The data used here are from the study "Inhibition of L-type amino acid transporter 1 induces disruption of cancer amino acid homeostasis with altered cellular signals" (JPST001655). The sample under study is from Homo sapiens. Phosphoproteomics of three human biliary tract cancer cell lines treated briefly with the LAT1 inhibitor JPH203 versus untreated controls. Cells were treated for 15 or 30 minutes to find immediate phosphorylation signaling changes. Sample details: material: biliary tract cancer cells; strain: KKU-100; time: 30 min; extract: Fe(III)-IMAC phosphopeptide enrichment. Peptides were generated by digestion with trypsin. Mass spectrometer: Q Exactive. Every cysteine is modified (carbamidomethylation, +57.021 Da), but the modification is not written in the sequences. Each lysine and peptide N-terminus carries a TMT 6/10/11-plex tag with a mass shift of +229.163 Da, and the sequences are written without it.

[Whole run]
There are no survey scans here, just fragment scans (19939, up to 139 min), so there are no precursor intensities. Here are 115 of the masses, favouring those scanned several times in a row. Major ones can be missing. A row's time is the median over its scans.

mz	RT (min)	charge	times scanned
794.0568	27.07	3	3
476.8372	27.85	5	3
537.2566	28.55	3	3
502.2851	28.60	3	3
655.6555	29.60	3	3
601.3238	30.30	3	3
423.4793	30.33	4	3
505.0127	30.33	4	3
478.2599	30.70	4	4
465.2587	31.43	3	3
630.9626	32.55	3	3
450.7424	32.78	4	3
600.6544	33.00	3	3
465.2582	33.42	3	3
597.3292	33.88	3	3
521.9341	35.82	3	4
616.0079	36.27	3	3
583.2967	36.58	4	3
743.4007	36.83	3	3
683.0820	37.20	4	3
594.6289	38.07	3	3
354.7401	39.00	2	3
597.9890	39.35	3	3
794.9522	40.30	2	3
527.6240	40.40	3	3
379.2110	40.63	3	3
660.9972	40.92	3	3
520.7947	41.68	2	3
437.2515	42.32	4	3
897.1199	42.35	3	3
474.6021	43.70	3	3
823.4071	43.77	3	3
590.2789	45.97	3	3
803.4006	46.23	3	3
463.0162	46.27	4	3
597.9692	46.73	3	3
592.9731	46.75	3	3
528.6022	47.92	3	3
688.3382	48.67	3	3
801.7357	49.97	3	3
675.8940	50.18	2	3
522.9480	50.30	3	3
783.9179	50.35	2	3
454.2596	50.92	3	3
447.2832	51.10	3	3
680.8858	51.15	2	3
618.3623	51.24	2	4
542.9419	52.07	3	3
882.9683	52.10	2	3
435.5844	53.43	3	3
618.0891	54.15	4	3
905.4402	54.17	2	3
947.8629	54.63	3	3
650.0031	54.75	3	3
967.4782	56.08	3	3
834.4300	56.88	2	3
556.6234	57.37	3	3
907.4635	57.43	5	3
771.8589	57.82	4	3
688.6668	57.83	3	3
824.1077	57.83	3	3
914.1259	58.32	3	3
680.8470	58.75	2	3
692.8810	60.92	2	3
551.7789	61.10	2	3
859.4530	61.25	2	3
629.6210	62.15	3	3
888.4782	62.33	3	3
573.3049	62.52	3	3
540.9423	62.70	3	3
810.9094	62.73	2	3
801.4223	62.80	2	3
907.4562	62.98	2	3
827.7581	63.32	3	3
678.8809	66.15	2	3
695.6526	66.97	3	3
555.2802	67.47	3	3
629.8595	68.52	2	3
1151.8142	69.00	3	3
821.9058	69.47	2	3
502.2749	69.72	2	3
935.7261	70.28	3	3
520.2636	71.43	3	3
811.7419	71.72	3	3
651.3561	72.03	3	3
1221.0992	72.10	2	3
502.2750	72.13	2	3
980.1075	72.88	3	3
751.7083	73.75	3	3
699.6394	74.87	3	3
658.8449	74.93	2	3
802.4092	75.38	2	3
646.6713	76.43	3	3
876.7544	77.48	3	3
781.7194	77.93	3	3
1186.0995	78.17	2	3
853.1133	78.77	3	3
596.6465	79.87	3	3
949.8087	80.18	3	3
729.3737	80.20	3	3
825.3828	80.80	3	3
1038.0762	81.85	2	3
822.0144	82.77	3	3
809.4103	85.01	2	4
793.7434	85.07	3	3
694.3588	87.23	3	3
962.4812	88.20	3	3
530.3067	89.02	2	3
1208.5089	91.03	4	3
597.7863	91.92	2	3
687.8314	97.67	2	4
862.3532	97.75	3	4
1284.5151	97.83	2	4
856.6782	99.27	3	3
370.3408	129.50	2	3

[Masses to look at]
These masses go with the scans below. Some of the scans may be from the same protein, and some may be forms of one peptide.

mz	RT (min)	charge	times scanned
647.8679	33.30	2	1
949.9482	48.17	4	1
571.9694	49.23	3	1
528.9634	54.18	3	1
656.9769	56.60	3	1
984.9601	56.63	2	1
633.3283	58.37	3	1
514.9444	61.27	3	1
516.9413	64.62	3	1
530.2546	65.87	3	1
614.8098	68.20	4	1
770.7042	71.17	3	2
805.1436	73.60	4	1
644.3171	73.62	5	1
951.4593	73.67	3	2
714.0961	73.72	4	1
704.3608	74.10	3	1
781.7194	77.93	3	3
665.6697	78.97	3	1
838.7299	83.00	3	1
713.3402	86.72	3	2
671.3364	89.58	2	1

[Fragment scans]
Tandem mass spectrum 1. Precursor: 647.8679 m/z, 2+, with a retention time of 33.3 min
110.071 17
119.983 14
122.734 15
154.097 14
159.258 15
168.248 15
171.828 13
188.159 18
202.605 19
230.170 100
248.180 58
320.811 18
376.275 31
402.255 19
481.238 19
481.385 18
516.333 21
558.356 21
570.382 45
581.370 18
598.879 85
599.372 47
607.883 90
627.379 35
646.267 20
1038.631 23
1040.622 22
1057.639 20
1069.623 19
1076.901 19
Leading candidate: TARS(ph)PPK
Chance of being right: 95%
What each peak is:
110.071 17 unassigned
119.983 14 unassigned
122.734 15 unassigned
154.097 14 unassigned
159.258 15 unassigned
168.248 15 unassigned
171.828 13 unassigned
188.159 18 unassigned
202.605 19 unassigned
230.170 100 tag ion
248.180 58 unassigned
320.811 18 unassigned
376.275 31 y1
402.255 19 b2
481.238 19 unassigned
481.385 18 unassigned
516.333 21 unassigned
558.356 21 b3
570.382 45 y3
581.370 18 unassigned
598.879 85 precursor-H3PO4^2
599.372 47 unassigned
607.883 90 unassigned
627.379 35 b4-H3PO4
646.267 20 unassigned
1038.631 23 unassigned
1040.622 22 unassigned
1057.639 20 unassigned
1069.623 19 unassigned
1076.901 19 unassigned

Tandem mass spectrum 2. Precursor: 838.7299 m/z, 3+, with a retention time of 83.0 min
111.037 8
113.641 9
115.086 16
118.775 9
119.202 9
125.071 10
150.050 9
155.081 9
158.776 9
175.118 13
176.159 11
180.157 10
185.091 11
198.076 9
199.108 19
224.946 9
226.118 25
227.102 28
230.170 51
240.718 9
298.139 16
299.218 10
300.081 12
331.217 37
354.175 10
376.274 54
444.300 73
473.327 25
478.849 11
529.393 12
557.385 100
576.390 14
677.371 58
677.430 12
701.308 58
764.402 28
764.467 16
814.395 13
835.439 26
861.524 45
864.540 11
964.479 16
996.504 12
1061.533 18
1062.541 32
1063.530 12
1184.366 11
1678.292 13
Leading candidate: TLLPWDSDES(ph)PEASPGPPGPR
Chance of being right: 50%
Competing matches: TLLPWDS(ph)DESPEASPGPPGPR (confidence 40%)
Positional isomers that this scan does not fully resolve.
What each peak is, taking the likeliest candidate:
111.037 8 unassigned
113.641 9 unassigned
115.086 16 unassigned
118.775 9 unassigned
119.202 9 unassigned
125.071 10 unassigned
150.050 9 unassigned
155.081 9 unassigned
158.776 9 unassigned
175.118 13 y1
176.159 11 unassigned
180.157 10 unassigned
185.091 11 unassigned
198.076 9 unassigned
199.108 19 unassigned
224.946 9 unassigned
226.118 25 unassigned
227.102 28 unassigned
230.170 51 tag ion
240.718 9 unassigned
298.139 16 internal-PEA
299.218 10 unassigned
300.081 12 unassigned
331.217 37 b1
354.175 10 unassigned
376.274 54 unassigned
444.300 73 b2
473.327 25 unassigned
478.849 11 unassigned
529.393 12 a3
557.385 100 b3
576.390 14 unassigned
677.371 58 y7
677.430 12 unassigned
701.308 58 unassigned
764.402 28 y8
764.467 16 unassigned
814.395 13 unassigned
835.439 26 y9
861.524 45 unassigned
864.540 11 unassigned
964.479 16 y10
996.504 12 unassigned
1061.533 18 y11
1062.541 32 unassigned
1063.530 12 unassigned
1184.366 11 unassigned
1678.292 13 unassigned

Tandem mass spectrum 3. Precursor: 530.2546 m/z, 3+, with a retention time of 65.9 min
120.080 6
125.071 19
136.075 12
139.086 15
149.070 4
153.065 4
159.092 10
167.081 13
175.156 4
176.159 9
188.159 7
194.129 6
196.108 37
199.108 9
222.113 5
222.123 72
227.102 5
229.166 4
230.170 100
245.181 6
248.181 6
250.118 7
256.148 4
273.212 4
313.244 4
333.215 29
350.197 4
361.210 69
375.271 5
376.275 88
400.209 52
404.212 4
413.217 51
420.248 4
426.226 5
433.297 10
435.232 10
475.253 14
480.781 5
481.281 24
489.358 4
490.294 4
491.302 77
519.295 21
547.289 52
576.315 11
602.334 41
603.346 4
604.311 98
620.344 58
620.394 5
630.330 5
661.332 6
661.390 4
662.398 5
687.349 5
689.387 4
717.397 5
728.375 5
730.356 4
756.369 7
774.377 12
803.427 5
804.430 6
Leading candidate: MWGT(ph)SPEDK
Chance of being right: 50%
Competing matches: MWGTS(ph)PEDK (confidence 50%)
Positional isomers that this scan does not fully resolve.
What each peak is, taking the likeliest candidate:
120.080 6 unassigned
125.071 19 unassigned
136.075 12 unassigned
139.086 15 unassigned
149.070 4 unassigned
153.065 4 unassigned
159.092 10 immonium W
167.081 13 unassigned
175.156 4 unassigned
176.159 9 unassigned
188.159 7 unassigned
194.129 6 unassigned
196.108 37 unassigned
199.108 9 internal-PE-CO
222.113 5 unassigned
222.123 72 unassigned
227.102 5 internal-PE
229.166 4 unassigned
230.170 100 tag ion
245.181 6 unassigned
248.181 6 unassigned
250.118 7 unassigned
256.148 4 unassigned
273.212 4 unassigned
313.244 4 unassigned
333.215 29 a1
350.197 4 y4-H2O^2
361.210 69 b1
375.271 5 unassigned
376.275 88 y1
400.209 52 unassigned
404.212 4 unassigned
413.217 51 unassigned
420.248 4 unassigned
426.226 5 unassigned
433.297 10 unassigned
435.232 10 unassigned
475.253 14 unassigned
480.781 5 unassigned
481.281 24 unassigned
489.358 4 unassigned
490.294 4 unassigned
491.302 77 y2
519.295 21 a2
547.289 52 b2
576.315 11 a3
602.334 41 y3-H2O
603.346 4 unassigned
604.311 98 b3
620.344 58 y3
620.394 5 unassigned
630.330 5 unassigned
661.332 6 unassigned
661.390 4 unassigned
662.398 5 unassigned
687.349 5 b4-H3PO4
689.387 4 unassigned
717.397 5 y4
728.375 5 unassigned
730.356 4 unassigned
756.369 7 unassigned
774.377 12 b5-H3PO4
803.427 5 unassigned
804.430 6 y5

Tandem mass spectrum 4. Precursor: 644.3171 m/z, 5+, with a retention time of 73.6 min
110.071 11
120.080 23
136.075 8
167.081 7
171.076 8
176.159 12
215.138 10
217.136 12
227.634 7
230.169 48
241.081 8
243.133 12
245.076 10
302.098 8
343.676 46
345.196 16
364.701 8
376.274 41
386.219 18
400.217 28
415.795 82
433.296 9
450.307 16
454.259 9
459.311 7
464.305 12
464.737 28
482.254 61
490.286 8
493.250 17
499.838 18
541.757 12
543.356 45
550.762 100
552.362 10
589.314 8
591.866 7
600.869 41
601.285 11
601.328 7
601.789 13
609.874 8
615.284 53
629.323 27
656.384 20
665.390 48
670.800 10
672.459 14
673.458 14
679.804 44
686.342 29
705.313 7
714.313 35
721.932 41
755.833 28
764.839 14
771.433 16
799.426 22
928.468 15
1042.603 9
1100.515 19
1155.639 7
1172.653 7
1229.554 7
Leading candidate: DHFGLEGDEESTMLEDSVS(ph)PKK
Chance of being right: 98%
What each peak is:
110.071 11 immonium H
120.080 23 immonium F
136.075 8 unassigned
167.081 7 unassigned
171.076 8 unassigned
176.159 12 unassigned
215.138 10 internal-LE-CO
217.136 12 unassigned
227.634 7 unassigned
230.169 48 tag ion
241.081 8 unassigned
243.133 12 internal-LE
245.076 10 internal-DE
302.098 8 internal-EGD
343.676 46 b4^2
345.196 16 b1
364.701 8 unassigned
376.274 41 y1
386.219 18 unassigned
400.217 28 b5^2
415.795 82 y3^2
433.296 9 unassigned
450.307 16 y4-H3PO4^2
454.259 9 a2
459.311 7 unassigned
464.305 12 unassigned
464.737 28 b6^2
482.254 61 b2
490.286 8 y4-H2O^2
493.250 17 b7^2
499.838 18 y5-H3PO4^2
541.757 12 b8-H2O^2
543.356 45 y6-H3PO4^2
550.762 100 b8^2
552.362 10 unassigned
589.314 8 unassigned
591.866 7 unassigned
600.869 41 y7-H3PO4^2
601.285 11 unassigned
601.328 7 a3
601.789 13 unassigned
609.874 8 unassigned
615.284 53 b9^2
629.323 27 b3
656.384 20 unassigned
665.390 48 y8-H3PO4^2
670.800 10 b10-H2O^2
672.459 14 unassigned
673.458 14 unassigned
679.804 44 b10^2
686.342 29 b4
705.313 7 unassigned
714.313 35 b11-H2O^2
721.932 41 y9-H3PO4^2
755.833 28 unassigned
764.839 14 b12-H2O^2
771.433 16 a5
799.426 22 b5
928.468 15 b6
1042.603 9 unassigned
1100.515 19 b8
1155.639 7 unassigned
1172.653 7 unassigned
1229.554 7 b9

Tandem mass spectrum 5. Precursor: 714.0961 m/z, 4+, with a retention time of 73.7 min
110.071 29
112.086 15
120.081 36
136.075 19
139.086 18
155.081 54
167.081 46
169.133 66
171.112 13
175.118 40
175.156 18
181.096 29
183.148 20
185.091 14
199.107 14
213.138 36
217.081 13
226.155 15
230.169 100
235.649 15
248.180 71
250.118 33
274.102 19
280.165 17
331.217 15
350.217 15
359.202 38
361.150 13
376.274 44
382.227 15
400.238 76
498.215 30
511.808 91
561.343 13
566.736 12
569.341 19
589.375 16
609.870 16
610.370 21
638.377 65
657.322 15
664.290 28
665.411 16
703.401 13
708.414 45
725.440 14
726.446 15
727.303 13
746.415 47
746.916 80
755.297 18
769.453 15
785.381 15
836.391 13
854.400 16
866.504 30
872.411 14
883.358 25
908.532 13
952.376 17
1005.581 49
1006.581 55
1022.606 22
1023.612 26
Leading candidate: TS(ph)PCQS(ph)PTISEGPVPSLPIRPSR via the M+1 peak
Chance of being right: 50%
Competing matches: TS(ph)PCQSPT(ph)ISEGPVPSLPIRPSR via the M+1 peak (confidence 45%)
Positional isomers that this scan does not fully resolve.
What each peak is, taking the likeliest candidate:
110.071 29 unassigned
112.086 15 immonium R-NH3
120.081 36 unassigned
136.075 19 unassigned
139.086 18 unassigned
155.081 54 unassigned
167.081 46 unassigned
169.133 66 unassigned
171.112 13 unassigned
175.118 40 y1
175.156 18 unassigned
181.096 29 unassigned
183.148 20 unassigned
185.091 14 unassigned
199.107 14 unassigned
213.138 36 unassigned
217.081 13 unassigned
226.155 15 unassigned
230.169 100 tag ion
235.649 15 unassigned
248.180 71 unassigned
250.118 33 unassigned
274.102 19 internal-SEG
280.165 17 unassigned
331.217 15 b1
350.217 15 unassigned
359.202 38 y3
361.150 13 unassigned
376.274 44 unassigned
382.227 15 unassigned
400.238 76 b2-H3PO4
498.215 30 b2
511.808 91 y9^2
561.343 13 y10^2
566.736 12 unassigned
569.341 19 unassigned
589.375 16 unassigned
609.870 16 y11^2
610.370 21 y5-H2O
638.377 65 y12^2
657.322 15 b4-H3PO4
664.290 28 unassigned
665.411 16 unassigned
703.401 13 unassigned
708.414 45 y6-NH3
725.440 14 y6
726.446 15 y6 13C
727.303 13 a4
746.415 47 y14^2
746.916 80 y14^2 13C
755.297 18 b4
769.453 15 unassigned
785.381 15 b5-H3PO4
836.391 13 unassigned
854.400 16 unassigned
866.504 30 unassigned
872.411 14 unassigned
883.358 25 b5
908.532 13 y8-NH3
952.376 17 b6-H3PO4
1005.581 49 y9-NH3
1006.581 55 y9-NH3 13C
1022.606 22 y9
1023.612 26 y9 13C

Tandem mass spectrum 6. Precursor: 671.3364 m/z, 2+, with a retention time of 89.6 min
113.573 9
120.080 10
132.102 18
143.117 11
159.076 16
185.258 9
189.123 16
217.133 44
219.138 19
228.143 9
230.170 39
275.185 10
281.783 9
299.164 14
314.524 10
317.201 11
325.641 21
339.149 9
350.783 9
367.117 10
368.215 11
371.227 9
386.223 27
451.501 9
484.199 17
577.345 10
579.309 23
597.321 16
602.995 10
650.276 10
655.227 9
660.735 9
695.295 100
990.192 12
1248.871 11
Leading candidate: SS(ph)PNPFITGL
Chance of being right: 98%
What each peak is:
113.573 9 unassigned
120.080 10 immonium F
132.102 18 y1
143.117 11 unassigned
159.076 16 unassigned
185.258 9 unassigned
189.123 16 y2
217.133 44 unassigned
219.138 19 unassigned
228.143 9 unassigned
230.170 39 tag ion
275.185 10 unassigned
281.783 9 unassigned
299.164 14 unassigned
314.524 10 unassigned
317.201 11 b1
325.641 21 unassigned
339.149 9 unassigned
350.783 9 unassigned
367.117 10 unassigned
368.215 11 unassigned
371.227 9 unassigned
386.223 27 b2-H3PO4
451.501 9 unassigned
484.199 17 b2
577.345 10 unassigned
579.309 23 unassigned
597.321 16 b4-H3PO4
602.995 10 unassigned
650.276 10 unassigned
655.227 9 unassigned
660.735 9 unassigned
695.295 100 b4
990.192 12 unassigned
1248.871 11 unassigned

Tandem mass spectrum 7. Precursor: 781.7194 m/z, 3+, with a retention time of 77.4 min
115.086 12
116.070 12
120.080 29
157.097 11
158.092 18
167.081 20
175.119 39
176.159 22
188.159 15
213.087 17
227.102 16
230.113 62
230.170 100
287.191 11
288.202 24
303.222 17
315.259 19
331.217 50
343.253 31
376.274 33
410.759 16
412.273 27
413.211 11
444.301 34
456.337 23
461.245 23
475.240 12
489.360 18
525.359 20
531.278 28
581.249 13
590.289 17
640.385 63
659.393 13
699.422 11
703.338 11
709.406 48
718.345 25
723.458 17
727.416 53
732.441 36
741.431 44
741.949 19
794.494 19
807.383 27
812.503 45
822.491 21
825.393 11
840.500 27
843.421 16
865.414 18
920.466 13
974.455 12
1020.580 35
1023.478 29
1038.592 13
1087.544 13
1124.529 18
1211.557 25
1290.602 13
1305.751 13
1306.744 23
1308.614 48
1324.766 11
Leading candidate: LLS(ph)DSLPPSTGTFQEAQSR
Chance of being right: 99%
What each peak is:
115.086 12 unassigned
116.070 12 unassigned
120.080 29 immonium F
157.097 11 unassigned
158.092 18 y1-NH3
167.081 20 unassigned
175.119 39 y1
176.159 22 unassigned
188.159 15 unassigned
213.087 17 unassigned
227.102 16 unassigned
230.113 62 unassigned
230.170 100 tag ion
287.191 11 unassigned
288.202 24 unassigned
303.222 17 unassigned
315.259 19 a1
331.217 50 unassigned
343.253 31 b1
376.274 33 unassigned
410.759 16 unassigned
412.273 27 unassigned
413.211 11 unassigned
444.301 34 unassigned
456.337 23 b2
461.245 23 y4
475.240 12 unassigned
489.360 18 unassigned
525.359 20 b3-H3PO4
531.278 28 unassigned
581.249 13 unassigned
590.289 17 y5
640.385 63 b4-H3PO4
659.393 13 unassigned
699.422 11 unassigned
703.338 11 y13^2
709.406 48 unassigned
718.345 25 y6
723.458 17 unassigned
727.416 53 b5-H3PO4
732.441 36 unassigned
741.431 44 unassigned
741.949 19 unassigned
794.494 19 unassigned
807.383 27 b5-H2O
812.503 45 unassigned
822.491 21 unassigned
825.393 11 b5
840.500 27 b6-H3PO4
843.421 16 unassigned
865.414 18 y7
920.466 13 b6-H2O
974.455 12 unassigned
1020.580 35 unassigned
1023.478 29 y9
1038.592 13 unassigned
1087.544 13 unassigned
1124.529 18 y10
1211.557 25 y11
1290.602 13 y12-H2O
1305.751 13 unassigned
1306.744 23 unassigned
1308.614 48 y12
1324.766 11 unassigned

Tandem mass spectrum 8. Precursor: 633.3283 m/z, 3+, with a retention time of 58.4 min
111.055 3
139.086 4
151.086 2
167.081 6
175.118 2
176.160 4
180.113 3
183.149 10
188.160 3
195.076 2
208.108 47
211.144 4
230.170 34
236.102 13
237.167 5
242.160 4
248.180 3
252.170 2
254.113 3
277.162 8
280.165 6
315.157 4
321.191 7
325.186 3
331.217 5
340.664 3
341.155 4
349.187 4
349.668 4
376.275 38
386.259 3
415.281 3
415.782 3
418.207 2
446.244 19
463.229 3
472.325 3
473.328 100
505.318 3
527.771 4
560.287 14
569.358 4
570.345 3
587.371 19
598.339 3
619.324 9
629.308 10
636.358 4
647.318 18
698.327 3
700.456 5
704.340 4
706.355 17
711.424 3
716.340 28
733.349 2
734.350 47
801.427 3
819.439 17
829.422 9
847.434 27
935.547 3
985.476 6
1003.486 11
Leading candidate: TDNSSLSS(ph)PLNPK
Chance of being right: 80%
Competing matches: TDNSSLS(ph)SPLNPK (confidence 15%)
Positional isomers that this scan does not fully resolve.
What each peak is, taking the likeliest candidate:
111.055 3 unassigned
139.086 4 unassigned
151.086 2 unassigned
167.081 6 unassigned
175.118 2 unassigned
176.160 4 unassigned
180.113 3 unassigned
183.149 10 internal-PL-CO
188.160 3 unassigned
195.076 2 unassigned
208.108 47 unassigned
211.144 4 internal-PL
230.170 34 tag ion
236.102 13 unassigned
237.167 5 y2^2
242.160 4 unassigned
248.180 3 unassigned
252.170 2 unassigned
254.113 3 unassigned
277.162 8 unassigned
280.165 6 unassigned
315.157 4 unassigned
321.191 7 unassigned
325.186 3 internal-PLN
331.217 5 b1
340.664 3 unassigned
341.155 4 unassigned
349.187 4 unassigned
349.668 4 unassigned
376.275 38 y1
386.259 3 unassigned
415.281 3 unassigned
415.782 3 unassigned
418.207 2 unassigned
446.244 19 b2
463.229 3 unassigned
472.325 3 unassigned
473.328 100 y2
505.318 3 unassigned
527.771 4 unassigned
560.287 14 b3
569.358 4 y3-H2O
570.345 3 y3-NH3
587.371 19 y3
598.339 3 unassigned
619.324 9 a4
629.308 10 b4-H2O
636.358 4 unassigned
647.318 18 b4
698.327 3 unassigned
700.456 5 y4
704.340 4 unassigned
706.355 17 a5
711.424 3 unassigned
716.340 28 b5-H2O
733.349 2 unassigned
734.350 47 b5
801.427 3 unassigned
819.439 17 a6
829.422 9 b6-H2O
847.434 27 b6
935.547 3 unassigned
985.476 6 unassigned
1003.486 11 b8-H3PO4

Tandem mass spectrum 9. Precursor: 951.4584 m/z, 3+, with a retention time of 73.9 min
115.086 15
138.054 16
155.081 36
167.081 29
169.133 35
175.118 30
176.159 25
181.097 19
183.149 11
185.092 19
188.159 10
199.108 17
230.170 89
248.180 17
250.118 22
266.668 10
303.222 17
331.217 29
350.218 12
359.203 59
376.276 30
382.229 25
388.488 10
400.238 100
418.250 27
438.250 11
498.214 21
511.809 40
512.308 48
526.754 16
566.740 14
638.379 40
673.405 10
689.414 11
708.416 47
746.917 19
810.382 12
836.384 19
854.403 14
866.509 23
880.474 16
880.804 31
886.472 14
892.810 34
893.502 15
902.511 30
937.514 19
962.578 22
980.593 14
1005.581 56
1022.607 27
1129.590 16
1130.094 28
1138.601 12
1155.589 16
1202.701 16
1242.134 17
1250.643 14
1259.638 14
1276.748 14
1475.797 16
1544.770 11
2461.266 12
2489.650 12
Leading candidate: TS(ph)PCQS(ph)PTISEGPVPSLPIRPSR
Chance of being right: 70%
Competing matches: TS(ph)PCQSPT(ph)ISEGPVPSLPIRPSR (confidence 10%); TS(ph)PCQSPTIS(ph)EGPVPSLPIRPSR (confidence 10%)
Positional isomers that this scan does not fully resolve.
What each peak is, taking the likeliest candidate:
115.086 15 unassigned
138.054 16 unassigned
155.081 36 unassigned
167.081 29 unassigned
169.133 35 unassigned
175.118 30 y1
176.159 25 unassigned
181.097 19 unassigned
183.149 11 unassigned
185.092 19 unassigned
188.159 10 unassigned
199.108 17 unassigned
230.170 89 tag ion
248.180 17 unassigned
250.118 22 unassigned
266.668 10 unassigned
303.222 17 a1
331.217 29 b1
350.218 12 unassigned
359.203 59 y3
376.276 30 unassigned
382.229 25 unassigned
388.488 10 unassigned
400.238 100 b2-H3PO4
418.250 27 unassigned
438.250 11 unassigned
498.214 21 b2
511.809 40 y9^2
512.308 48 y9^2 13C
526.754 16 unassigned
566.740 14 unassigned
638.379 40 y12^2
673.405 10 unassigned
689.414 11 unassigned
708.416 47 y6-NH3
746.917 19 unassigned
810.382 12 unassigned
836.384 19 unassigned
854.403 14 unassigned
866.509 23 unassigned
880.474 16 unassigned
880.804 31 unassigned
886.472 14 unassigned
892.810 34 unassigned
893.502 15 y17-NH3^2
902.511 30 unassigned
937.514 19 unassigned
962.578 22 unassigned
980.593 14 unassigned
1005.581 56 y9-NH3
1022.607 27 y9
1129.590 16 unassigned
1130.094 28 unassigned
1138.601 12 unassigned
1155.589 16 unassigned
1202.701 16 unassigned
1242.134 17 unassigned
1250.643 14 unassigned
1259.638 14 unassigned
1276.748 14 unassigned
1475.797 16 unassigned
1544.770 11 unassigned
2461.266 12 unassigned
2489.650 12 unassigned

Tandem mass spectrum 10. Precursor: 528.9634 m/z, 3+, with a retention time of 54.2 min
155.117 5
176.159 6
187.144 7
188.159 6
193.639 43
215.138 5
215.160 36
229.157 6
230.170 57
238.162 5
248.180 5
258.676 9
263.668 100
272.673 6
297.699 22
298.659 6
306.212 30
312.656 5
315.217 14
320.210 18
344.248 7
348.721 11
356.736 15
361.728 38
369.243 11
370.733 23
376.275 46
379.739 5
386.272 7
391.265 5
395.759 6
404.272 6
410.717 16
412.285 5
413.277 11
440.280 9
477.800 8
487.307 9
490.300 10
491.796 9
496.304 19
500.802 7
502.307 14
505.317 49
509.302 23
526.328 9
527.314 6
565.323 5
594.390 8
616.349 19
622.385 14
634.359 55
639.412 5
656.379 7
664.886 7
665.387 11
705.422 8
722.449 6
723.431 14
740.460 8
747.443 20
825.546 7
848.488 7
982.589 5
Leading candidate: RAS(ph)LTLEEK
Chance of being right: 99%
What each peak is:
155.117 5 unassigned
176.159 6 unassigned
187.144 7 internal-LT-CO
188.159 6 unassigned
193.639 43 b1^2
215.138 5 internal-LT
215.160 36 unassigned
229.157 6 b2^2
230.170 57 tag ion
238.162 5 unassigned
248.180 5 unassigned
258.676 9 unassigned
263.668 100 b3-H3PO4^2
272.673 6 unassigned
297.699 22 unassigned
298.659 6 unassigned
306.212 30 unassigned
312.656 5 b3^2
315.217 14 unassigned
320.210 18 b4-H3PO4^2
344.248 7 unassigned
348.721 11 unassigned
356.736 15 unassigned
361.728 38 unassigned
369.243 11 unassigned
370.733 23 b5-H3PO4^2
376.275 46 y1
379.739 5 unassigned
386.272 7 b1
391.265 5 unassigned
395.759 6 unassigned
404.272 6 unassigned
410.717 16 b5-H2O^2
412.285 5 unassigned
413.277 11 unassigned
440.280 9 b2-NH3
477.800 8 unassigned
487.307 9 y2-H2O
490.300 10 unassigned
491.796 9 b7-H3PO4^2
496.304 19 precursor-H3PO4^3
500.802 7 unassigned
502.307 14 unassigned
505.317 49 y2
509.302 23 unassigned
526.328 9 b3-H3PO4
527.314 6 unassigned
565.323 5 unassigned
594.390 8 unassigned
616.349 19 y3-H2O
622.385 14 unassigned
634.359 55 y3
639.412 5 b4-H3PO4
656.379 7 unassigned
664.886 7 unassigned
665.387 11 unassigned
705.422 8 unassigned
722.449 6 unassigned
723.431 14 unassigned
740.460 8 b5-H3PO4
747.443 20 y4
825.546 7 unassigned
848.488 7 y5
982.589 5 b7-H3PO4

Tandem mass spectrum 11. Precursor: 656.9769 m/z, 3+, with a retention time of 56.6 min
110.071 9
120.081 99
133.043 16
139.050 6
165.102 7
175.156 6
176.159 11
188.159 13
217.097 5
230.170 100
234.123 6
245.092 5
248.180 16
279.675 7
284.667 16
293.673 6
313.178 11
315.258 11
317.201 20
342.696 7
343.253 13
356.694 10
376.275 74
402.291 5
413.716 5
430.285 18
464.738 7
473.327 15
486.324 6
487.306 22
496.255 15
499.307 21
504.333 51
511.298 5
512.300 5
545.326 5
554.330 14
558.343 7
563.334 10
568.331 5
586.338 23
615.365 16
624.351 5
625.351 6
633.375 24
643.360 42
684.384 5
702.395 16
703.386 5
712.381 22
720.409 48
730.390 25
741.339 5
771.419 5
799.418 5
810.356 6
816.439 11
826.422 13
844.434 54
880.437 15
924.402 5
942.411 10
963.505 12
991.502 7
Leading candidate: SLS(ph)SGSNFCSEQK
Chance of being right: 80%
Competing matches: SLSS(ph)GSNFCSEQK (confidence 15%)
Positional isomers that this scan does not fully resolve.
What each peak is, taking the likeliest candidate:
110.071 9 unassigned
120.081 99 immonium F
133.043 16 immonium C(cam)
139.050 6 unassigned
165.102 7 unassigned
175.156 6 unassigned
176.159 11 unassigned
188.159 13 unassigned
217.097 5 unassigned
230.170 100 tag ion
234.123 6 unassigned
245.092 5 unassigned
248.180 16 unassigned
279.675 7 unassigned
284.667 16 unassigned
293.673 6 unassigned
313.178 11 unassigned
315.258 11 unassigned
317.201 20 b1
342.696 7 unassigned
343.253 13 unassigned
356.694 10 unassigned
376.275 74 y1
402.291 5 a2
413.716 5 unassigned
430.285 18 b2
464.738 7 unassigned
473.327 15 unassigned
486.324 6 y2-H2O
487.306 22 y2-NH3
496.255 15 unassigned
499.307 21 b3-H3PO4
504.333 51 y2
511.298 5 unassigned
512.300 5 unassigned
545.326 5 unassigned
554.330 14 unassigned
558.343 7 unassigned
563.334 10 unassigned
568.331 5 unassigned
586.338 23 b4-H3PO4
615.365 16 y3-H2O
624.351 5 unassigned
625.351 6 unassigned
633.375 24 y3
643.360 42 b5-H3PO4
684.384 5 unassigned
702.395 16 y4-H2O
703.386 5 y4-NH3
712.381 22 unassigned
720.409 48 y4
730.390 25 b6-H3PO4
741.339 5 b5
771.419 5 unassigned
799.418 5 unassigned
810.356 6 b6-H2O
816.439 11 unassigned
826.422 13 unassigned
844.434 54 b7-H3PO4
880.437 15 y5
924.402 5 b7-H2O
942.411 10 b7
963.505 12 unassigned
991.502 7 b8-H3PO4

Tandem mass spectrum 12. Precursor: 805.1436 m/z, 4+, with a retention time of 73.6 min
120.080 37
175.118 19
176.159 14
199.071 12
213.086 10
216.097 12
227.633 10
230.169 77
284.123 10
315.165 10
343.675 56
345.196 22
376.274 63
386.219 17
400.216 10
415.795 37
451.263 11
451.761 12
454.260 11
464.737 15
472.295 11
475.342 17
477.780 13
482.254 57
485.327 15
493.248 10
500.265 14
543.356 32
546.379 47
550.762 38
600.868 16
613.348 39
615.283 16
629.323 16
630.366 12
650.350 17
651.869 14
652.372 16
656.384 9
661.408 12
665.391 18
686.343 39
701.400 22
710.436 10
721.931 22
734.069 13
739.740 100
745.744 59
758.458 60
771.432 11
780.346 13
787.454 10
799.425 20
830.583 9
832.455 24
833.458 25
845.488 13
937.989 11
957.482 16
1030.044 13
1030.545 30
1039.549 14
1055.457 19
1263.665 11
The same neutral mass as scan 4, in a different charge state and at about the same time. The peaks in common include scan 4's b5, b5^2, b6^2, b7^2, b8^2, b9^2, y1 and y3^2.
Leading candidate: DHFGLEGDEESTMLEDSVS(ph)PKK
Chance of being right: 75%
Competing matches: DHFGLEGDEESTMLEDS(ph)VSPKK (confidence 25%)
Positional isomers that this scan does not fully resolve.
What each peak is, taking the likeliest candidate:
120.080 37 immonium F
175.118 19 unassigned
176.159 14 unassigned
199.071 12 unassigned
213.086 10 unassigned
216.097 12 unassigned
227.633 10 unassigned
230.169 77 tag ion
284.123 10 unassigned
315.165 10 b3^2
343.675 56 b4^2
345.196 22 b1
376.274 63 y1
386.219 17 unassigned
400.216 10 b5^2
415.795 37 y3^2
451.263 11 unassigned
451.761 12 unassigned
454.260 11 a2
464.737 15 b6^2
472.295 11 unassigned
475.342 17 unassigned
477.780 13 unassigned
482.254 57 b2
485.327 15 unassigned
493.248 10 b7^2
500.265 14 unassigned
543.356 32 y6-H3PO4^2
546.379 47 unassigned
550.762 38 b8^2
600.868 16 y7-H3PO4^2
613.348 39 unassigned
615.283 16 b9^2
629.323 16 b3
630.366 12 unassigned
650.350 17 unassigned
651.869 14 unassigned
652.372 16 unassigned
656.384 9 unassigned
661.408 12 unassigned
665.391 18 y8-H3PO4^2
686.343 39 b4
701.400 22 unassigned
710.436 10 unassigned
721.931 22 y9-H3PO4^2
734.069 13 unassigned
739.740 100 unassigned
745.744 59 unassigned
758.458 60 unassigned
771.432 11 a5
780.346 13 unassigned
787.454 10 y10-H3PO4^2
799.425 20 b5
830.583 9 y3
832.455 24 unassigned
833.458 25 unassigned
845.488 13 unassigned
937.989 11 unassigned
957.482 16 unassigned
1030.044 13 unassigned
1030.545 30 unassigned
1039.549 14 unassigned
1055.457 19 unassigned
1263.665 11 unassigned

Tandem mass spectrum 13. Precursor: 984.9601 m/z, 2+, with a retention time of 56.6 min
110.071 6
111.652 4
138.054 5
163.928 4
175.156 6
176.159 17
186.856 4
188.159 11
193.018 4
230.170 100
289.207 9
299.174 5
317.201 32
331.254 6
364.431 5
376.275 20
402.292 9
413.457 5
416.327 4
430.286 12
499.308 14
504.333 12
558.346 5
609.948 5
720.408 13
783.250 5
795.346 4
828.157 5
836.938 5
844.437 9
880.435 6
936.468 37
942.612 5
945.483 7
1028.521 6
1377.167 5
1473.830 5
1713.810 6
Leading candidate: SLS(ph)SGSNFCSEQK
Chance of being right: 80%
Competing matches: SLSS(ph)GSNFCSEQK (confidence 10%); SLSSGS(ph)NFCSEQK (confidence 5%)
Positional isomers that this scan does not fully resolve.
What each peak is, taking the likeliest candidate:
110.071 6 unassigned
111.652 4 unassigned
138.054 5 unassigned
163.928 4 unassigned
175.156 6 unassigned
176.159 17 unassigned
186.856 4 unassigned
188.159 11 unassigned
193.018 4 unassigned
230.170 100 tag ion
289.207 9 a1
299.174 5 unassigned
317.201 32 b1
331.254 6 unassigned
364.431 5 unassigned
376.275 20 y1
402.292 9 a2
413.457 5 unassigned
416.327 4 unassigned
430.286 12 b2
499.308 14 b3-H3PO4
504.333 12 y2
558.346 5 unassigned
609.948 5 unassigned
720.408 13 y4
783.250 5 unassigned
795.346 4 unassigned
828.157 5 unassigned
836.938 5 unassigned
844.437 9 b7-H3PO4
880.435 6 y5
936.468 37 unassigned
942.612 5 unassigned
945.483 7 unassigned
1028.521 6 unassigned
1377.167 5 unassigned
1473.830 5 unassigned
1713.810 6 unassigned

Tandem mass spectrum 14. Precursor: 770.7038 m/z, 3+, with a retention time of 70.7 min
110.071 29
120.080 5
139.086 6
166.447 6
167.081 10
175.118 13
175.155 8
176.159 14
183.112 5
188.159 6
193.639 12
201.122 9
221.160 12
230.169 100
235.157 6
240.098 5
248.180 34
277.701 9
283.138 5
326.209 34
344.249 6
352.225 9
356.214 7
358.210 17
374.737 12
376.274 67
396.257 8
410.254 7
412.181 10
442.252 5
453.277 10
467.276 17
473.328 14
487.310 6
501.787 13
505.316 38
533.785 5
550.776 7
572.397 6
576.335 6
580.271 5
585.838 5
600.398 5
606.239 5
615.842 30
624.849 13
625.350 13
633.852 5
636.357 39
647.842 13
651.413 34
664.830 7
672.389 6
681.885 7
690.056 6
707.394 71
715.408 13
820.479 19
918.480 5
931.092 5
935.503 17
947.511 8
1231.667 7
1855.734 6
Leading candidate: RM(ox)LS(ph)PANS(ph)LDIAMEK
Chance of being right: 99%
What each peak is:
110.071 29 unassigned
120.080 5 unassigned
139.086 6 unassigned
166.447 6 unassigned
167.081 10 unassigned
175.118 13 unassigned
175.155 8 unassigned
176.159 14 unassigned
183.112 5 unassigned
188.159 6 unassigned
193.639 12 b1^2
201.122 9 unassigned
221.160 12 unassigned
230.169 100 tag ion
235.157 6 unassigned
240.098 5 unassigned
248.180 34 unassigned
277.701 9 unassigned
283.138 5 internal-PAN
326.209 34 unassigned
344.249 6 unassigned
352.225 9 unassigned
356.214 7 unassigned
358.210 17 b4-H3PO4^2
374.737 12 unassigned
376.274 67 y1
396.257 8 unassigned
410.254 7 unassigned
412.181 10 unassigned
442.252 5 b6-H3PO4^2
453.277 10 unassigned
467.276 17 unassigned
473.328 14 unassigned
487.310 6 y2-H2O
501.787 13 unassigned
505.316 38 y2
533.785 5 unassigned
550.776 7 unassigned
572.397 6 unassigned
576.335 6 unassigned
580.271 5 unassigned
585.838 5 unassigned
600.398 5 unassigned
606.239 5 unassigned
615.842 30 unassigned
624.849 13 unassigned
625.350 13 unassigned
633.852 5 unassigned
636.357 39 y3
647.842 13 unassigned
651.413 34 unassigned
664.830 7 unassigned
672.389 6 unassigned
681.885 7 unassigned
690.056 6 unassigned
707.394 71 y4
715.408 13 b4-H3PO4
820.479 19 y5
918.480 5 y6-NH3
931.092 5 unassigned
935.503 17 y6
947.511 8 unassigned
1231.667 7 unassigned
1855.734 6 unassigned

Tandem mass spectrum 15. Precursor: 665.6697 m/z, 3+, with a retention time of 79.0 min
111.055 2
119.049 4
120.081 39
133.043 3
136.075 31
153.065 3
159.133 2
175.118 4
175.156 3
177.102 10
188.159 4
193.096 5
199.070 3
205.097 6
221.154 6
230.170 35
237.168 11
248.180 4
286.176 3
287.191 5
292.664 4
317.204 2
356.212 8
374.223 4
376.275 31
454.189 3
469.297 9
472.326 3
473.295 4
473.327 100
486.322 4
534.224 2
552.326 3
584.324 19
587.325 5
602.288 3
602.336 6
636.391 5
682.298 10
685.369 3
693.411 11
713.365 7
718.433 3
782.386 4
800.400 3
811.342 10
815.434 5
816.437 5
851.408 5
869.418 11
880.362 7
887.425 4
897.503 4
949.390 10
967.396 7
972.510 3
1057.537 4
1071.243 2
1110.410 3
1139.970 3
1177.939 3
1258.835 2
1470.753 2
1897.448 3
Leading candidate: GS(ph)LDESSLGFGYPK
Chance of being right: 99%
What each peak is:
111.055 2 unassigned
119.049 4 unassigned
120.081 39 immonium F
133.043 3 unassigned
136.075 31 immonium Y
153.065 3 unassigned
159.133 2 unassigned
175.118 4 unassigned
175.156 3 unassigned
177.102 10 internal-GF-CO
188.159 4 unassigned
193.096 5 unassigned
199.070 3 unassigned
205.097 6 internal-GF
221.154 6 unassigned
230.170 35 tag ion
237.168 11 y2^2
248.180 4 unassigned
286.176 3 unassigned
287.191 5 b1
292.664 4 unassigned
317.204 2 unassigned
356.212 8 b2-H3PO4
374.223 4 unassigned
376.275 31 y1
454.189 3 b2
469.297 9 b3-H3PO4
472.326 3 unassigned
473.295 4 unassigned
473.327 100 y2
486.322 4 unassigned
534.224 2 unassigned
552.326 3 unassigned
584.324 19 b4-H3PO4
587.325 5 unassigned
602.288 3 unassigned
602.336 6 unassigned
636.391 5 y3
682.298 10 b4
685.369 3 unassigned
693.411 11 y4
713.365 7 b5-H3PO4
718.433 3 unassigned
782.386 4 unassigned
800.400 3 b6-H3PO4
811.342 10 b5
815.434 5 unassigned
816.437 5 unassigned
851.408 5 unassigned
869.418 11 unassigned
880.362 7 b6-H2O
887.425 4 b7-H3PO4
897.503 4 y6
949.390 10 unassigned
967.396 7 b7-H2O
972.510 3 unassigned
1057.537 4 b9-H3PO4
1071.243 2 unassigned
1110.410 3 unassigned
1139.970 3 unassigned
1177.939 3 unassigned
1258.835 2 unassigned
1470.753 2 unassigned
1897.448 3 unassigned

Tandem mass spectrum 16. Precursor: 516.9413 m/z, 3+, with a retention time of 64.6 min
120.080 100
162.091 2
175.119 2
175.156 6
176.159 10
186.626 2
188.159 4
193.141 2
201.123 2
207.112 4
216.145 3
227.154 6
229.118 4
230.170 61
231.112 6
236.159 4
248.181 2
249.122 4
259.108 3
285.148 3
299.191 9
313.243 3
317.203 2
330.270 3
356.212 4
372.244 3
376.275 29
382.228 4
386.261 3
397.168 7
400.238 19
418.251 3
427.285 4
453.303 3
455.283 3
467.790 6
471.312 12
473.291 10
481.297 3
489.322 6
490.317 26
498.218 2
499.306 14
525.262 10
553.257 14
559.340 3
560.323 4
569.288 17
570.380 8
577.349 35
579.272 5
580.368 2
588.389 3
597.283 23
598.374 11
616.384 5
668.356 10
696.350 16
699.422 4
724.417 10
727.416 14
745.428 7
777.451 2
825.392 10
Leading candidate: S(ph)TVVEFSNK
Chance of being right: 90%
Competing matches: ST(ph)VVEFSNK (confidence 10%)
Positional isomers that this scan does not fully resolve.
What each peak is, taking the likeliest candidate:
120.080 100 immonium F
162.091 2 unassigned
175.119 2 unassigned
175.156 6 unassigned
176.159 10 unassigned
186.626 2 unassigned
188.159 4 unassigned
193.141 2 unassigned
201.123 2 internal-TV
207.112 4 unassigned
216.145 3 unassigned
227.154 6 unassigned
229.118 4 internal-VE
230.170 61 tag ion
231.112 6 unassigned
236.159 4 unassigned
248.181 2 unassigned
249.122 4 unassigned
259.108 3 unassigned
285.148 3 unassigned
299.191 9 unassigned
313.243 3 unassigned
317.203 2 unassigned
330.270 3 unassigned
356.212 4 unassigned
372.244 3 unassigned
376.275 29 y1
382.228 4 unassigned
386.261 3 unassigned
397.168 7 b1
400.238 19 b2-H3PO4
418.251 3 unassigned
427.285 4 unassigned
453.303 3 unassigned
455.283 3 unassigned
467.790 6 unassigned
471.312 12 unassigned
473.291 10 y2-NH3
481.297 3 unassigned
489.322 6 unassigned
490.317 26 y2
498.218 2 b2
499.306 14 b3-H3PO4
525.262 10 unassigned
553.257 14 unassigned
559.340 3 y3-H2O
560.323 4 y3-NH3
569.288 17 a3
570.380 8 unassigned
577.349 35 y3
579.272 5 b3-H2O
580.368 2 unassigned
588.389 3 unassigned
597.283 23 b3
598.374 11 b4-H3PO4
616.384 5 unassigned
668.356 10 a4
696.350 16 b4
699.422 4 unassigned
724.417 10 y4
727.416 14 b5-H3PO4
745.428 7 unassigned
777.451 2 unassigned
825.392 10 b5

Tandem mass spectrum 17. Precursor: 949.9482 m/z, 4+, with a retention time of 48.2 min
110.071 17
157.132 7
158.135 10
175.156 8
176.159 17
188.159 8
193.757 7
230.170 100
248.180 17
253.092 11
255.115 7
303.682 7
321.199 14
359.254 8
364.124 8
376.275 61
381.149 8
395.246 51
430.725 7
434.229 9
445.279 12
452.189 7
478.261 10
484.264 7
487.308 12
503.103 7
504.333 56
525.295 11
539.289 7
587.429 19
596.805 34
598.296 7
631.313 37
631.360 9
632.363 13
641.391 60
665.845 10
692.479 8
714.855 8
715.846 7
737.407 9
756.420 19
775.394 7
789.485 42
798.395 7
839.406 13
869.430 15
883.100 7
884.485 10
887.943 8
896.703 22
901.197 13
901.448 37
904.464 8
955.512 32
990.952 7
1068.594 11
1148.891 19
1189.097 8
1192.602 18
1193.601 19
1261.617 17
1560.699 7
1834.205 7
Leading candidate: KSDGACDS(ph)PSS(ph)DKENSSQIAQDHQK via the M+1 peak
Chance of being right: 30%
Competing matches: KSDGACDS(ph)PSSDKENSS(ph)QIAQDHQK via the M+1 peak (confidence 20%); KSDGACDS(ph)PSSDKENS(ph)SQIAQDHQK via the M+1 peak (confidence 20%); KSDGACDS(ph)PS(ph)SDKENSSQIAQDHQK via the M+1 peak (confidence 20%)
Positional isomers that this scan does not fully resolve.
What each peak is, taking the likeliest candidate:
110.071 17 immonium H
157.132 7 unassigned
158.135 10 unassigned
175.156 8 unassigned
176.159 17 unassigned
188.159 8 unassigned
193.757 7 unassigned
230.170 100 tag ion
248.180 17 unassigned
253.092 11 internal-DH
255.115 7 unassigned
303.682 7 unassigned
321.199 14 y3^2
359.254 8 unassigned
364.124 8 unassigned
376.275 61 y1
381.149 8 internal-QDH
395.246 51 b3^2
430.725 7 unassigned
434.229 9 y5-NH3^2
445.279 12 unassigned
452.189 7 internal-AQDH
478.261 10 y6^2
484.264 7 unassigned
487.308 12 y2-NH3
503.103 7 unassigned
504.333 56 y2
525.295 11 unassigned
539.289 7 b6^2
587.429 19 b1
596.805 34 b7^2
598.296 7 unassigned
631.313 37 b8-H3PO4^2
631.360 9 unassigned
632.363 13 unassigned
641.391 60 y3
665.845 10 unassigned
692.479 8 unassigned
714.855 8 unassigned
715.846 7 unassigned
737.407 9 unassigned
756.420 19 y4
775.394 7 unassigned
789.485 42 b3
798.395 7 y12-H2O^2
839.406 13 unassigned
869.430 15 unassigned
883.100 7 unassigned
884.485 10 y5
887.943 8 unassigned
896.703 22 unassigned
901.197 13 unassigned
901.448 37 unassigned
904.464 8 unassigned
955.512 32 y6
990.952 7 unassigned
1068.594 11 y7
1148.891 19 unassigned
1189.097 8 unassigned
1192.602 18 b7
1193.601 19 b7 13C
1261.617 17 b8-H3PO4
1560.699 7 unassigned
1834.205 7 unassigned

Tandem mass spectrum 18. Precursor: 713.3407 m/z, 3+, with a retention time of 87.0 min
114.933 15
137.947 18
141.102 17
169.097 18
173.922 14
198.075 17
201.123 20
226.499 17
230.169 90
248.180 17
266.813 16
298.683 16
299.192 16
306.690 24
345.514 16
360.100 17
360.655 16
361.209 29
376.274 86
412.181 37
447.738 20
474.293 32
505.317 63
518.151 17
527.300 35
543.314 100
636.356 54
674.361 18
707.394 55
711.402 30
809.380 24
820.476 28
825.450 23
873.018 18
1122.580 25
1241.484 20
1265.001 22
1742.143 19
Against scan 14, this peptide measures about 172.09 Da lighter. The peaks in common include that scan's y1, y2, y3, y4 and y5.
Leading candidate: MLS(ph)PANS(ph)LDIAMEK
Chance of being right: 99%
What each peak is:
114.933 15 unassigned
137.947 18 unassigned
141.102 17 internal-PA-CO
169.097 18 internal-PA
173.922 14 unassigned
198.075 17 unassigned
201.123 20 unassigned
226.499 17 unassigned
230.169 90 tag ion
248.180 17 unassigned
266.813 16 unassigned
298.683 16 unassigned
299.192 16 unassigned
306.690 24 unassigned
345.514 16 unassigned
360.100 17 unassigned
360.655 16 unassigned
361.209 29 b1
376.274 86 y1
412.181 37 unassigned
447.738 20 unassigned
474.293 32 b2
505.317 63 y2
518.151 17 unassigned
527.300 35 unassigned
543.314 100 b3-H3PO4
636.356 54 y3
674.361 18 unassigned
707.394 55 y4
711.402 30 b5-H3PO4
809.380 24 b5
820.476 28 y5
825.450 23 b6-H3PO4
873.018 18 unassigned
1122.580 25 unassigned
1241.484 20 unassigned
1265.001 22 unassigned
1742.143 19 unassigned

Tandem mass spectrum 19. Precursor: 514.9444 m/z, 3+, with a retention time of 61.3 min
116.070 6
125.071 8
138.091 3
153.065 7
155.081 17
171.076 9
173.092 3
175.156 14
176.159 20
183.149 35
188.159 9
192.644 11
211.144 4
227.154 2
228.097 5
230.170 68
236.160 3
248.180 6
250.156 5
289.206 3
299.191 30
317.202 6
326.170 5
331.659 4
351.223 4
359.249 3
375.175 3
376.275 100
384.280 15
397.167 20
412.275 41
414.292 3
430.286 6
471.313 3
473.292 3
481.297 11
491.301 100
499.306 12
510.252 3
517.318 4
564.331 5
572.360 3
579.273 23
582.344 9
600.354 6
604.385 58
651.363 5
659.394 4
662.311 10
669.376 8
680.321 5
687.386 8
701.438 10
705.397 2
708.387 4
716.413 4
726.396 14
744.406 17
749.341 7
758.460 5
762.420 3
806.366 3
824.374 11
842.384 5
Leading candidate: S(ph)ISTSGPLDK
Chance of being right: 98%
What each peak is:
116.070 6 unassigned
125.071 8 unassigned
138.091 3 unassigned
153.065 7 unassigned
155.081 17 internal-GP
171.076 9 unassigned
173.092 3 unassigned
175.156 14 unassigned
176.159 20 unassigned
183.149 35 internal-PL-CO
188.159 9 unassigned
192.644 11 unassigned
211.144 4 internal-PL
227.154 2 unassigned
228.097 5 unassigned
230.170 68 tag ion
236.160 3 unassigned
248.180 6 unassigned
250.156 5 unassigned
289.206 3 unassigned
299.191 30 unassigned
317.202 6 unassigned
326.170 5 internal-PLD
331.659 4 unassigned
351.223 4 y4^2
359.249 3 y1-NH3
375.175 3 unassigned
376.275 100 y1
384.280 15 unassigned
397.167 20 b1
412.275 41 b2-H3PO4
414.292 3 unassigned
430.286 6 unassigned
471.313 3 unassigned
473.292 3 y2-H2O
481.297 11 unassigned
491.301 100 y2
499.306 12 b3-H3PO4
510.252 3 b2
517.318 4 unassigned
564.331 5 unassigned
572.360 3 unassigned
579.273 23 b3-H2O
582.344 9 unassigned
600.354 6 b4-H3PO4
604.385 58 y3
651.363 5 unassigned
659.394 4 unassigned
662.311 10 unassigned
669.376 8 unassigned
680.321 5 b4-H2O
687.386 8 b5-H3PO4
701.438 10 y4
705.397 2 unassigned
708.387 4 unassigned
716.413 4 unassigned
726.396 14 unassigned
744.406 17 b6-H3PO4
749.341 7 unassigned
758.460 5 y5
762.420 3 unassigned
806.366 3 unassigned
824.374 11 b6-H2O
842.384 5 b6

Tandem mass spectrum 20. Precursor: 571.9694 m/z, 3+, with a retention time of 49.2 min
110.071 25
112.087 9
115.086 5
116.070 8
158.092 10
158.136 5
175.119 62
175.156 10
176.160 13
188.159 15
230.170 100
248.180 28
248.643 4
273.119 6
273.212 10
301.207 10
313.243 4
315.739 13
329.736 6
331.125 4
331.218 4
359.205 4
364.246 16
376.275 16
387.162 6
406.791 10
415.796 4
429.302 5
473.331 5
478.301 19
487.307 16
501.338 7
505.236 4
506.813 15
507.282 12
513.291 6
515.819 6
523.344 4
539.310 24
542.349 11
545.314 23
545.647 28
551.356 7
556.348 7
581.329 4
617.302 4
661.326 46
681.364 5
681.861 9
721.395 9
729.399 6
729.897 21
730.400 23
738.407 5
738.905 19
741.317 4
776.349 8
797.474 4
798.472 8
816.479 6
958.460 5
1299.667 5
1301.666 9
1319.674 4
Leading candidate: AKS(ph)LDGVTNDR
Chance of being right: 99%
What each peak is:
110.071 25 unassigned
112.087 9 immonium R-NH3
115.086 5 unassigned
116.070 8 unassigned
158.092 10 y1-NH3
158.136 5 unassigned
175.119 62 y1
175.156 10 unassigned
176.160 13 unassigned
188.159 15 unassigned
230.170 100 tag ion
248.180 28 unassigned
248.643 4 unassigned
273.119 6 y2-NH3
273.212 10 a1
301.207 10 b1
313.243 4 unassigned
315.739 13 unassigned
329.736 6 b2^2
331.125 4 internal-TND
331.218 4 unassigned
359.205 4 unassigned
364.246 16 b3-H3PO4^2
376.275 16 unassigned
387.162 6 y3-NH3
406.791 10 unassigned
415.796 4 unassigned
429.302 5 unassigned
473.331 5 unassigned
478.301 19 b5-H3PO4^2
487.307 16 unassigned
501.338 7 unassigned
505.236 4 y4
506.813 15 b6-H3PO4^2
507.282 12 unassigned
513.291 6 unassigned
515.819 6 unassigned
523.344 4 unassigned
539.310 24 precursor-H3PO4^3
542.349 11 unassigned
545.314 23 unassigned
545.647 28 unassigned
551.356 7 unassigned
556.348 7 b7-H3PO4^2
581.329 4 unassigned
617.302 4 unassigned
661.326 46 y6
681.364 5 unassigned
681.861 9 unassigned
721.395 9 unassigned
729.399 6 unassigned
729.897 21 unassigned
730.400 23 unassigned
738.407 5 unassigned
738.905 19 unassigned
741.317 4 unassigned
776.349 8 y7
797.474 4 a3
798.472 8 unassigned
816.479 6 unassigned
958.460 5 y9-H3PO4
1299.667 5 unassigned
1301.666 9 unassigned
1319.674 4 unassigned

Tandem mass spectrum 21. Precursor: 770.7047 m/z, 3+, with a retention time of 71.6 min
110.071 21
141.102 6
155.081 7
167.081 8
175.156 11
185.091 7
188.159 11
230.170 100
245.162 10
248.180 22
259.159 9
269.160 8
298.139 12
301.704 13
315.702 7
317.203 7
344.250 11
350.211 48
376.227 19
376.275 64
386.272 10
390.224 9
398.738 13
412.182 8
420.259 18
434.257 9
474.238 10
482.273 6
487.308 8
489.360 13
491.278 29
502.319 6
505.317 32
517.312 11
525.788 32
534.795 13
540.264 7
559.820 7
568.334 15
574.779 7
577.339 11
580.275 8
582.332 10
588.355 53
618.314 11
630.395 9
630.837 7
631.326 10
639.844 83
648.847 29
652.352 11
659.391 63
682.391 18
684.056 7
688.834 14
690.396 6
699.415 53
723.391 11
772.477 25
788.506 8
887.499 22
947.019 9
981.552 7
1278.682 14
Leading candidate: RMLS(ph)PANS(ph)LDIAM(ox)EK
Chance of being right: 99%
What each peak is:
110.071 21 unassigned
141.102 6 unassigned
155.081 7 unassigned
167.081 8 unassigned
175.156 11 unassigned
185.091 7 unassigned
188.159 11 unassigned
230.170 100 tag ion
245.162 10 unassigned
248.180 22 unassigned
259.159 9 b2^2
269.160 8 unassigned
298.139 12 unassigned
301.704 13 unassigned
315.702 7 b3^2
317.203 7 unassigned
344.250 11 unassigned
350.211 48 b4-H3PO4^2
376.227 19 unassigned
376.275 64 y1
386.272 10 b1
390.224 9 unassigned
398.738 13 b5-H3PO4^2
412.182 8 unassigned
420.259 18 unassigned
434.257 9 b6-H3PO4^2
474.238 10 b6-H2O^2
482.273 6 unassigned
487.308 8 y2-H2O
489.360 13 unassigned
491.278 29 b7-H3PO4^2
502.319 6 unassigned
505.317 32 y2
517.312 11 b2
525.788 32 unassigned
534.795 13 unassigned
540.264 7 b7^2
559.820 7 unassigned
568.334 15 unassigned
574.779 7 b8-H3PO4^2
577.339 11 unassigned
580.275 8 unassigned
582.332 10 unassigned
588.355 53 y3-CH4SO
618.314 11 unassigned
630.395 9 b3
630.837 7 unassigned
631.326 10 unassigned
639.844 83 unassigned
648.847 29 unassigned
652.352 11 y3
659.391 63 y4-CH4SO
682.391 18 unassigned
684.056 7 unassigned
688.834 14 b10-H3PO4^2
690.396 6 unassigned
699.415 53 b4-H3PO4
723.391 11 y4
772.477 25 y5-CH4SO
788.506 8 unassigned
887.499 22 y6-CH4SO
947.019 9 unassigned
981.552 7 b7-H3PO4
1278.682 14 unassigned

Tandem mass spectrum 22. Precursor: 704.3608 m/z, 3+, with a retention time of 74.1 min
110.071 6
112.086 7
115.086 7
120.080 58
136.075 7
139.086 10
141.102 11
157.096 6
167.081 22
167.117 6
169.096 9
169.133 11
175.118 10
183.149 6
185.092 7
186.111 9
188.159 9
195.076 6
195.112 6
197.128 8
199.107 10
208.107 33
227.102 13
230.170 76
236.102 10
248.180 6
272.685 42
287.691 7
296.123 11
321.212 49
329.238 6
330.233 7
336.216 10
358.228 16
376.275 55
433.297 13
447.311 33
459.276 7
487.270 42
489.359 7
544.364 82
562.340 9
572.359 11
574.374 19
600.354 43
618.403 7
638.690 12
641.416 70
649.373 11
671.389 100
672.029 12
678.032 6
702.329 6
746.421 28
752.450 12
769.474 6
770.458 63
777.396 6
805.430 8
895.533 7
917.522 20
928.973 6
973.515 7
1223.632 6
Leading candidate: QELAVFCS(ph)PEPPAK
Chance of being right: 99%
What each peak is:
110.071 6 unassigned
112.086 7 unassigned
115.086 7 unassigned
120.080 58 immonium F
136.075 7 unassigned
139.086 10 unassigned
141.102 11 internal-PA-CO
157.096 6 unassigned
167.081 22 unassigned
167.117 6 internal-PP-CO
169.096 9 internal-PA
169.133 11 unassigned
175.118 10 unassigned
183.149 6 unassigned
185.092 7 unassigned
186.111 9 unassigned
188.159 9 unassigned
195.076 6 unassigned
195.112 6 internal-PP
197.128 8 unassigned
199.107 10 internal-PE-CO
208.107 33 unassigned
227.102 13 internal-PE
230.170 76 tag ion
236.102 10 unassigned
248.180 6 unassigned
272.685 42 y3^2
287.691 7 unassigned
296.123 11 unassigned
321.212 49 y4^2
329.238 6 unassigned
330.233 7 a1
336.216 10 unassigned
358.228 16 b1
376.275 55 y1
433.297 13 unassigned
447.311 33 y2
459.276 7 a2
487.270 42 b2
489.359 7 unassigned
544.364 82 y3
562.340 9 unassigned
572.359 11 a3
574.374 19 unassigned
600.354 43 b3
618.403 7 unassigned
638.690 12 unassigned
641.416 70 y4
649.373 11 unassigned
671.389 100 b4
672.029 12 unassigned
678.032 6 unassigned
702.329 6 unassigned
746.421 28 unassigned
752.450 12 b5-H2O
769.474 6 unassigned
770.458 63 b5
777.396 6 unassigned
805.430 8 unassigned
895.533 7 unassigned
917.522 20 b6
928.973 6 unassigned
973.515 7 unassigned
1223.632 6 unassigned

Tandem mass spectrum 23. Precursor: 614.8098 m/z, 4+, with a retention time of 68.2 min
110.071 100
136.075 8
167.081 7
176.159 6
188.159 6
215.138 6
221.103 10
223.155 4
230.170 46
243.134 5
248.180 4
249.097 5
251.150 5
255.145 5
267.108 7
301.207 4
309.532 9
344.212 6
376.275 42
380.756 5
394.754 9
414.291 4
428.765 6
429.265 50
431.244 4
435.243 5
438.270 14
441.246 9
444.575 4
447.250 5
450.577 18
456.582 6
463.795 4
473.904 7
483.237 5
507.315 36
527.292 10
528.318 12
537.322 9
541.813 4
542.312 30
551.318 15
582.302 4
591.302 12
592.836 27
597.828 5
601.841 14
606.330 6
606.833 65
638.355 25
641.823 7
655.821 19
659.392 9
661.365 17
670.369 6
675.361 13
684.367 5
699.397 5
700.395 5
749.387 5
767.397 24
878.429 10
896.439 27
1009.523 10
Leading candidate: NSKS(ph)PEEHLEEMMK
Chance of being right: 99%
What each peak is:
110.071 100 immonium H
136.075 8 unassigned
167.081 7 unassigned
176.159 6 unassigned
188.159 6 unassigned
215.138 6 internal-LE-CO
221.103 10 unassigned
223.155 4 internal-HL-CO
230.170 46 tag ion
243.134 5 internal-LE
248.180 4 unassigned
249.097 5 internal-EH-H2O
251.150 5 internal-HL
255.145 5 unassigned
267.108 7 internal-EH
301.207 4 unassigned
309.532 9 unassigned
344.212 6 b1
376.275 42 y1
380.756 5 unassigned
394.754 9 b3^2
414.291 4 unassigned
428.765 6 unassigned
429.265 50 b4-H3PO4^2
431.244 4 b2
435.243 5 unassigned
438.270 14 unassigned
441.246 9 unassigned
444.575 4 unassigned
447.250 5 unassigned
450.577 18 unassigned
456.582 6 unassigned
463.795 4 unassigned
473.904 7 unassigned
483.237 5 b8^3
507.315 36 y2
527.292 10 unassigned
528.318 12 unassigned
537.322 9 unassigned
541.813 4 unassigned
542.312 30 b6-H3PO4^2
551.318 15 unassigned
582.302 4 unassigned
591.302 12 b6^2
592.836 27 unassigned
597.828 5 unassigned
601.841 14 unassigned
606.330 6 unassigned
606.833 65 b7-H3PO4^2
638.355 25 y3
641.823 7 unassigned
655.821 19 b7^2
659.392 9 unassigned
661.365 17 unassigned
670.369 6 unassigned
675.361 13 b8-H3PO4^2
684.367 5 unassigned
699.397 5 unassigned
700.395 5 unassigned
749.387 5 y4-H2O
767.397 24 y4
878.429 10 y5-H2O
896.439 27 y5
1009.523 10 y6

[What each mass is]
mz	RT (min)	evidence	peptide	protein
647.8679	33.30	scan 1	TARS(ph)PPK	HIVEP1
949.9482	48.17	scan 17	KSDGACDS(ph)PSS(ph)DKENSSQIAQDHQK via the M+1 peak (site uncertain)	BAZ1B
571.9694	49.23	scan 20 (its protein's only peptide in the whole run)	AKS(ph)LDGVTNDR	DHCR7 (rests on one peptide)
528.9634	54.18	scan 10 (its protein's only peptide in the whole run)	RAS(ph)LTLEEK	SCYL2 (rests on one peptide)
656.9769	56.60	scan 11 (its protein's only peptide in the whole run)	SLS(ph)SGSNFCSEQK (site uncertain)	MBD4 (rests on one peptide)
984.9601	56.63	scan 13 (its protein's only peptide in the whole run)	SLS(ph)SGSNFCSEQK (site uncertain)	MBD4 (rests on one peptide)
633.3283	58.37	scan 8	TDNSSLSS(ph)PLNPK (site uncertain)	BAZ1B
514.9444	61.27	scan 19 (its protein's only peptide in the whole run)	S(ph)ISTSGPLDK	DENND4A (rests on one peptide)
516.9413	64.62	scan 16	S(ph)TVVEFSNK (site uncertain)	HIVEP1
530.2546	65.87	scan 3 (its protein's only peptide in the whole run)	MWGT(ph)SPEDK (site uncertain)	PCIF1 (rests on one peptide)
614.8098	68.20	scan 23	NSKS(ph)PEEHLEEMMK	BAZ1B
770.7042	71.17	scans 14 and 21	RMLS(ph)PANS(ph)LDIAM(ox)EK	HIVEP1
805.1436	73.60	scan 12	DHFGLEGDEESTMLEDSVS(ph)PKK (site uncertain)	TLN1
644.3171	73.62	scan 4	DHFGLEGDEESTMLEDSVS(ph)PKK	TLN1
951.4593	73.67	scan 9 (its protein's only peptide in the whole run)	TS(ph)PCQS(ph)PTISEGPVPSLPIRPSR (site uncertain)	SYNJ1 (rests on one peptide)
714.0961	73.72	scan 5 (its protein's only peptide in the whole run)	TS(ph)PCQS(ph)PTISEGPVPSLPIRPSR via the M+1 peak (site uncertain)	SYNJ1 (rests on one peptide)
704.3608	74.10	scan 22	QELAVFCS(ph)PEPPAK	TLN1
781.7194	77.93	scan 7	LLS(ph)DSLPPSTGTFQEAQSR	TLN1
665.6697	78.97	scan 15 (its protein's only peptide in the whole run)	GS(ph)LDESSLGFGYPK	TRAF4 (rests on one peptide)
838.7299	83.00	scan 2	TLLPWDSDES(ph)PEASPGPPGPR (site uncertain)	KMT2B
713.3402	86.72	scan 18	MLS(ph)PANS(ph)LDIAMEK	HIVEP1
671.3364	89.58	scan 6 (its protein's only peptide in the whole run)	SS(ph)PNPFITGL	SYNJ1 (rests on one peptide)

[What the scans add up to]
- Scans 1, 14, 16, 18 and 21: 4 peptides of Zinc finger protein 40 (HIVEP1, P15822). These scans cover residues 229-235, 1746-1760 and 2033-2041 of its 2718 residues.
- Scans 4, 7, 12 and 22: 3 peptides of Talin-1 (TLN1, Q9Y490). These scans cover residues 407-428, 1223-1241 and 2155-2168 of its 2541 residues.
- Scans 5, 6 and 9: 2 peptides of Synaptojanin-1 (SYNJ1, O43426). These scans cover residues 1048-1070 and 1391-1400 of its 1573 residues.
- Scans 8, 17 and 23: 3 peptides of Tyrosine-protein kinase BAZ1B (BAZ1B, Q9UIG0). These scans cover residues 151-175, 323-335 and 358-371 of its 1483 residues.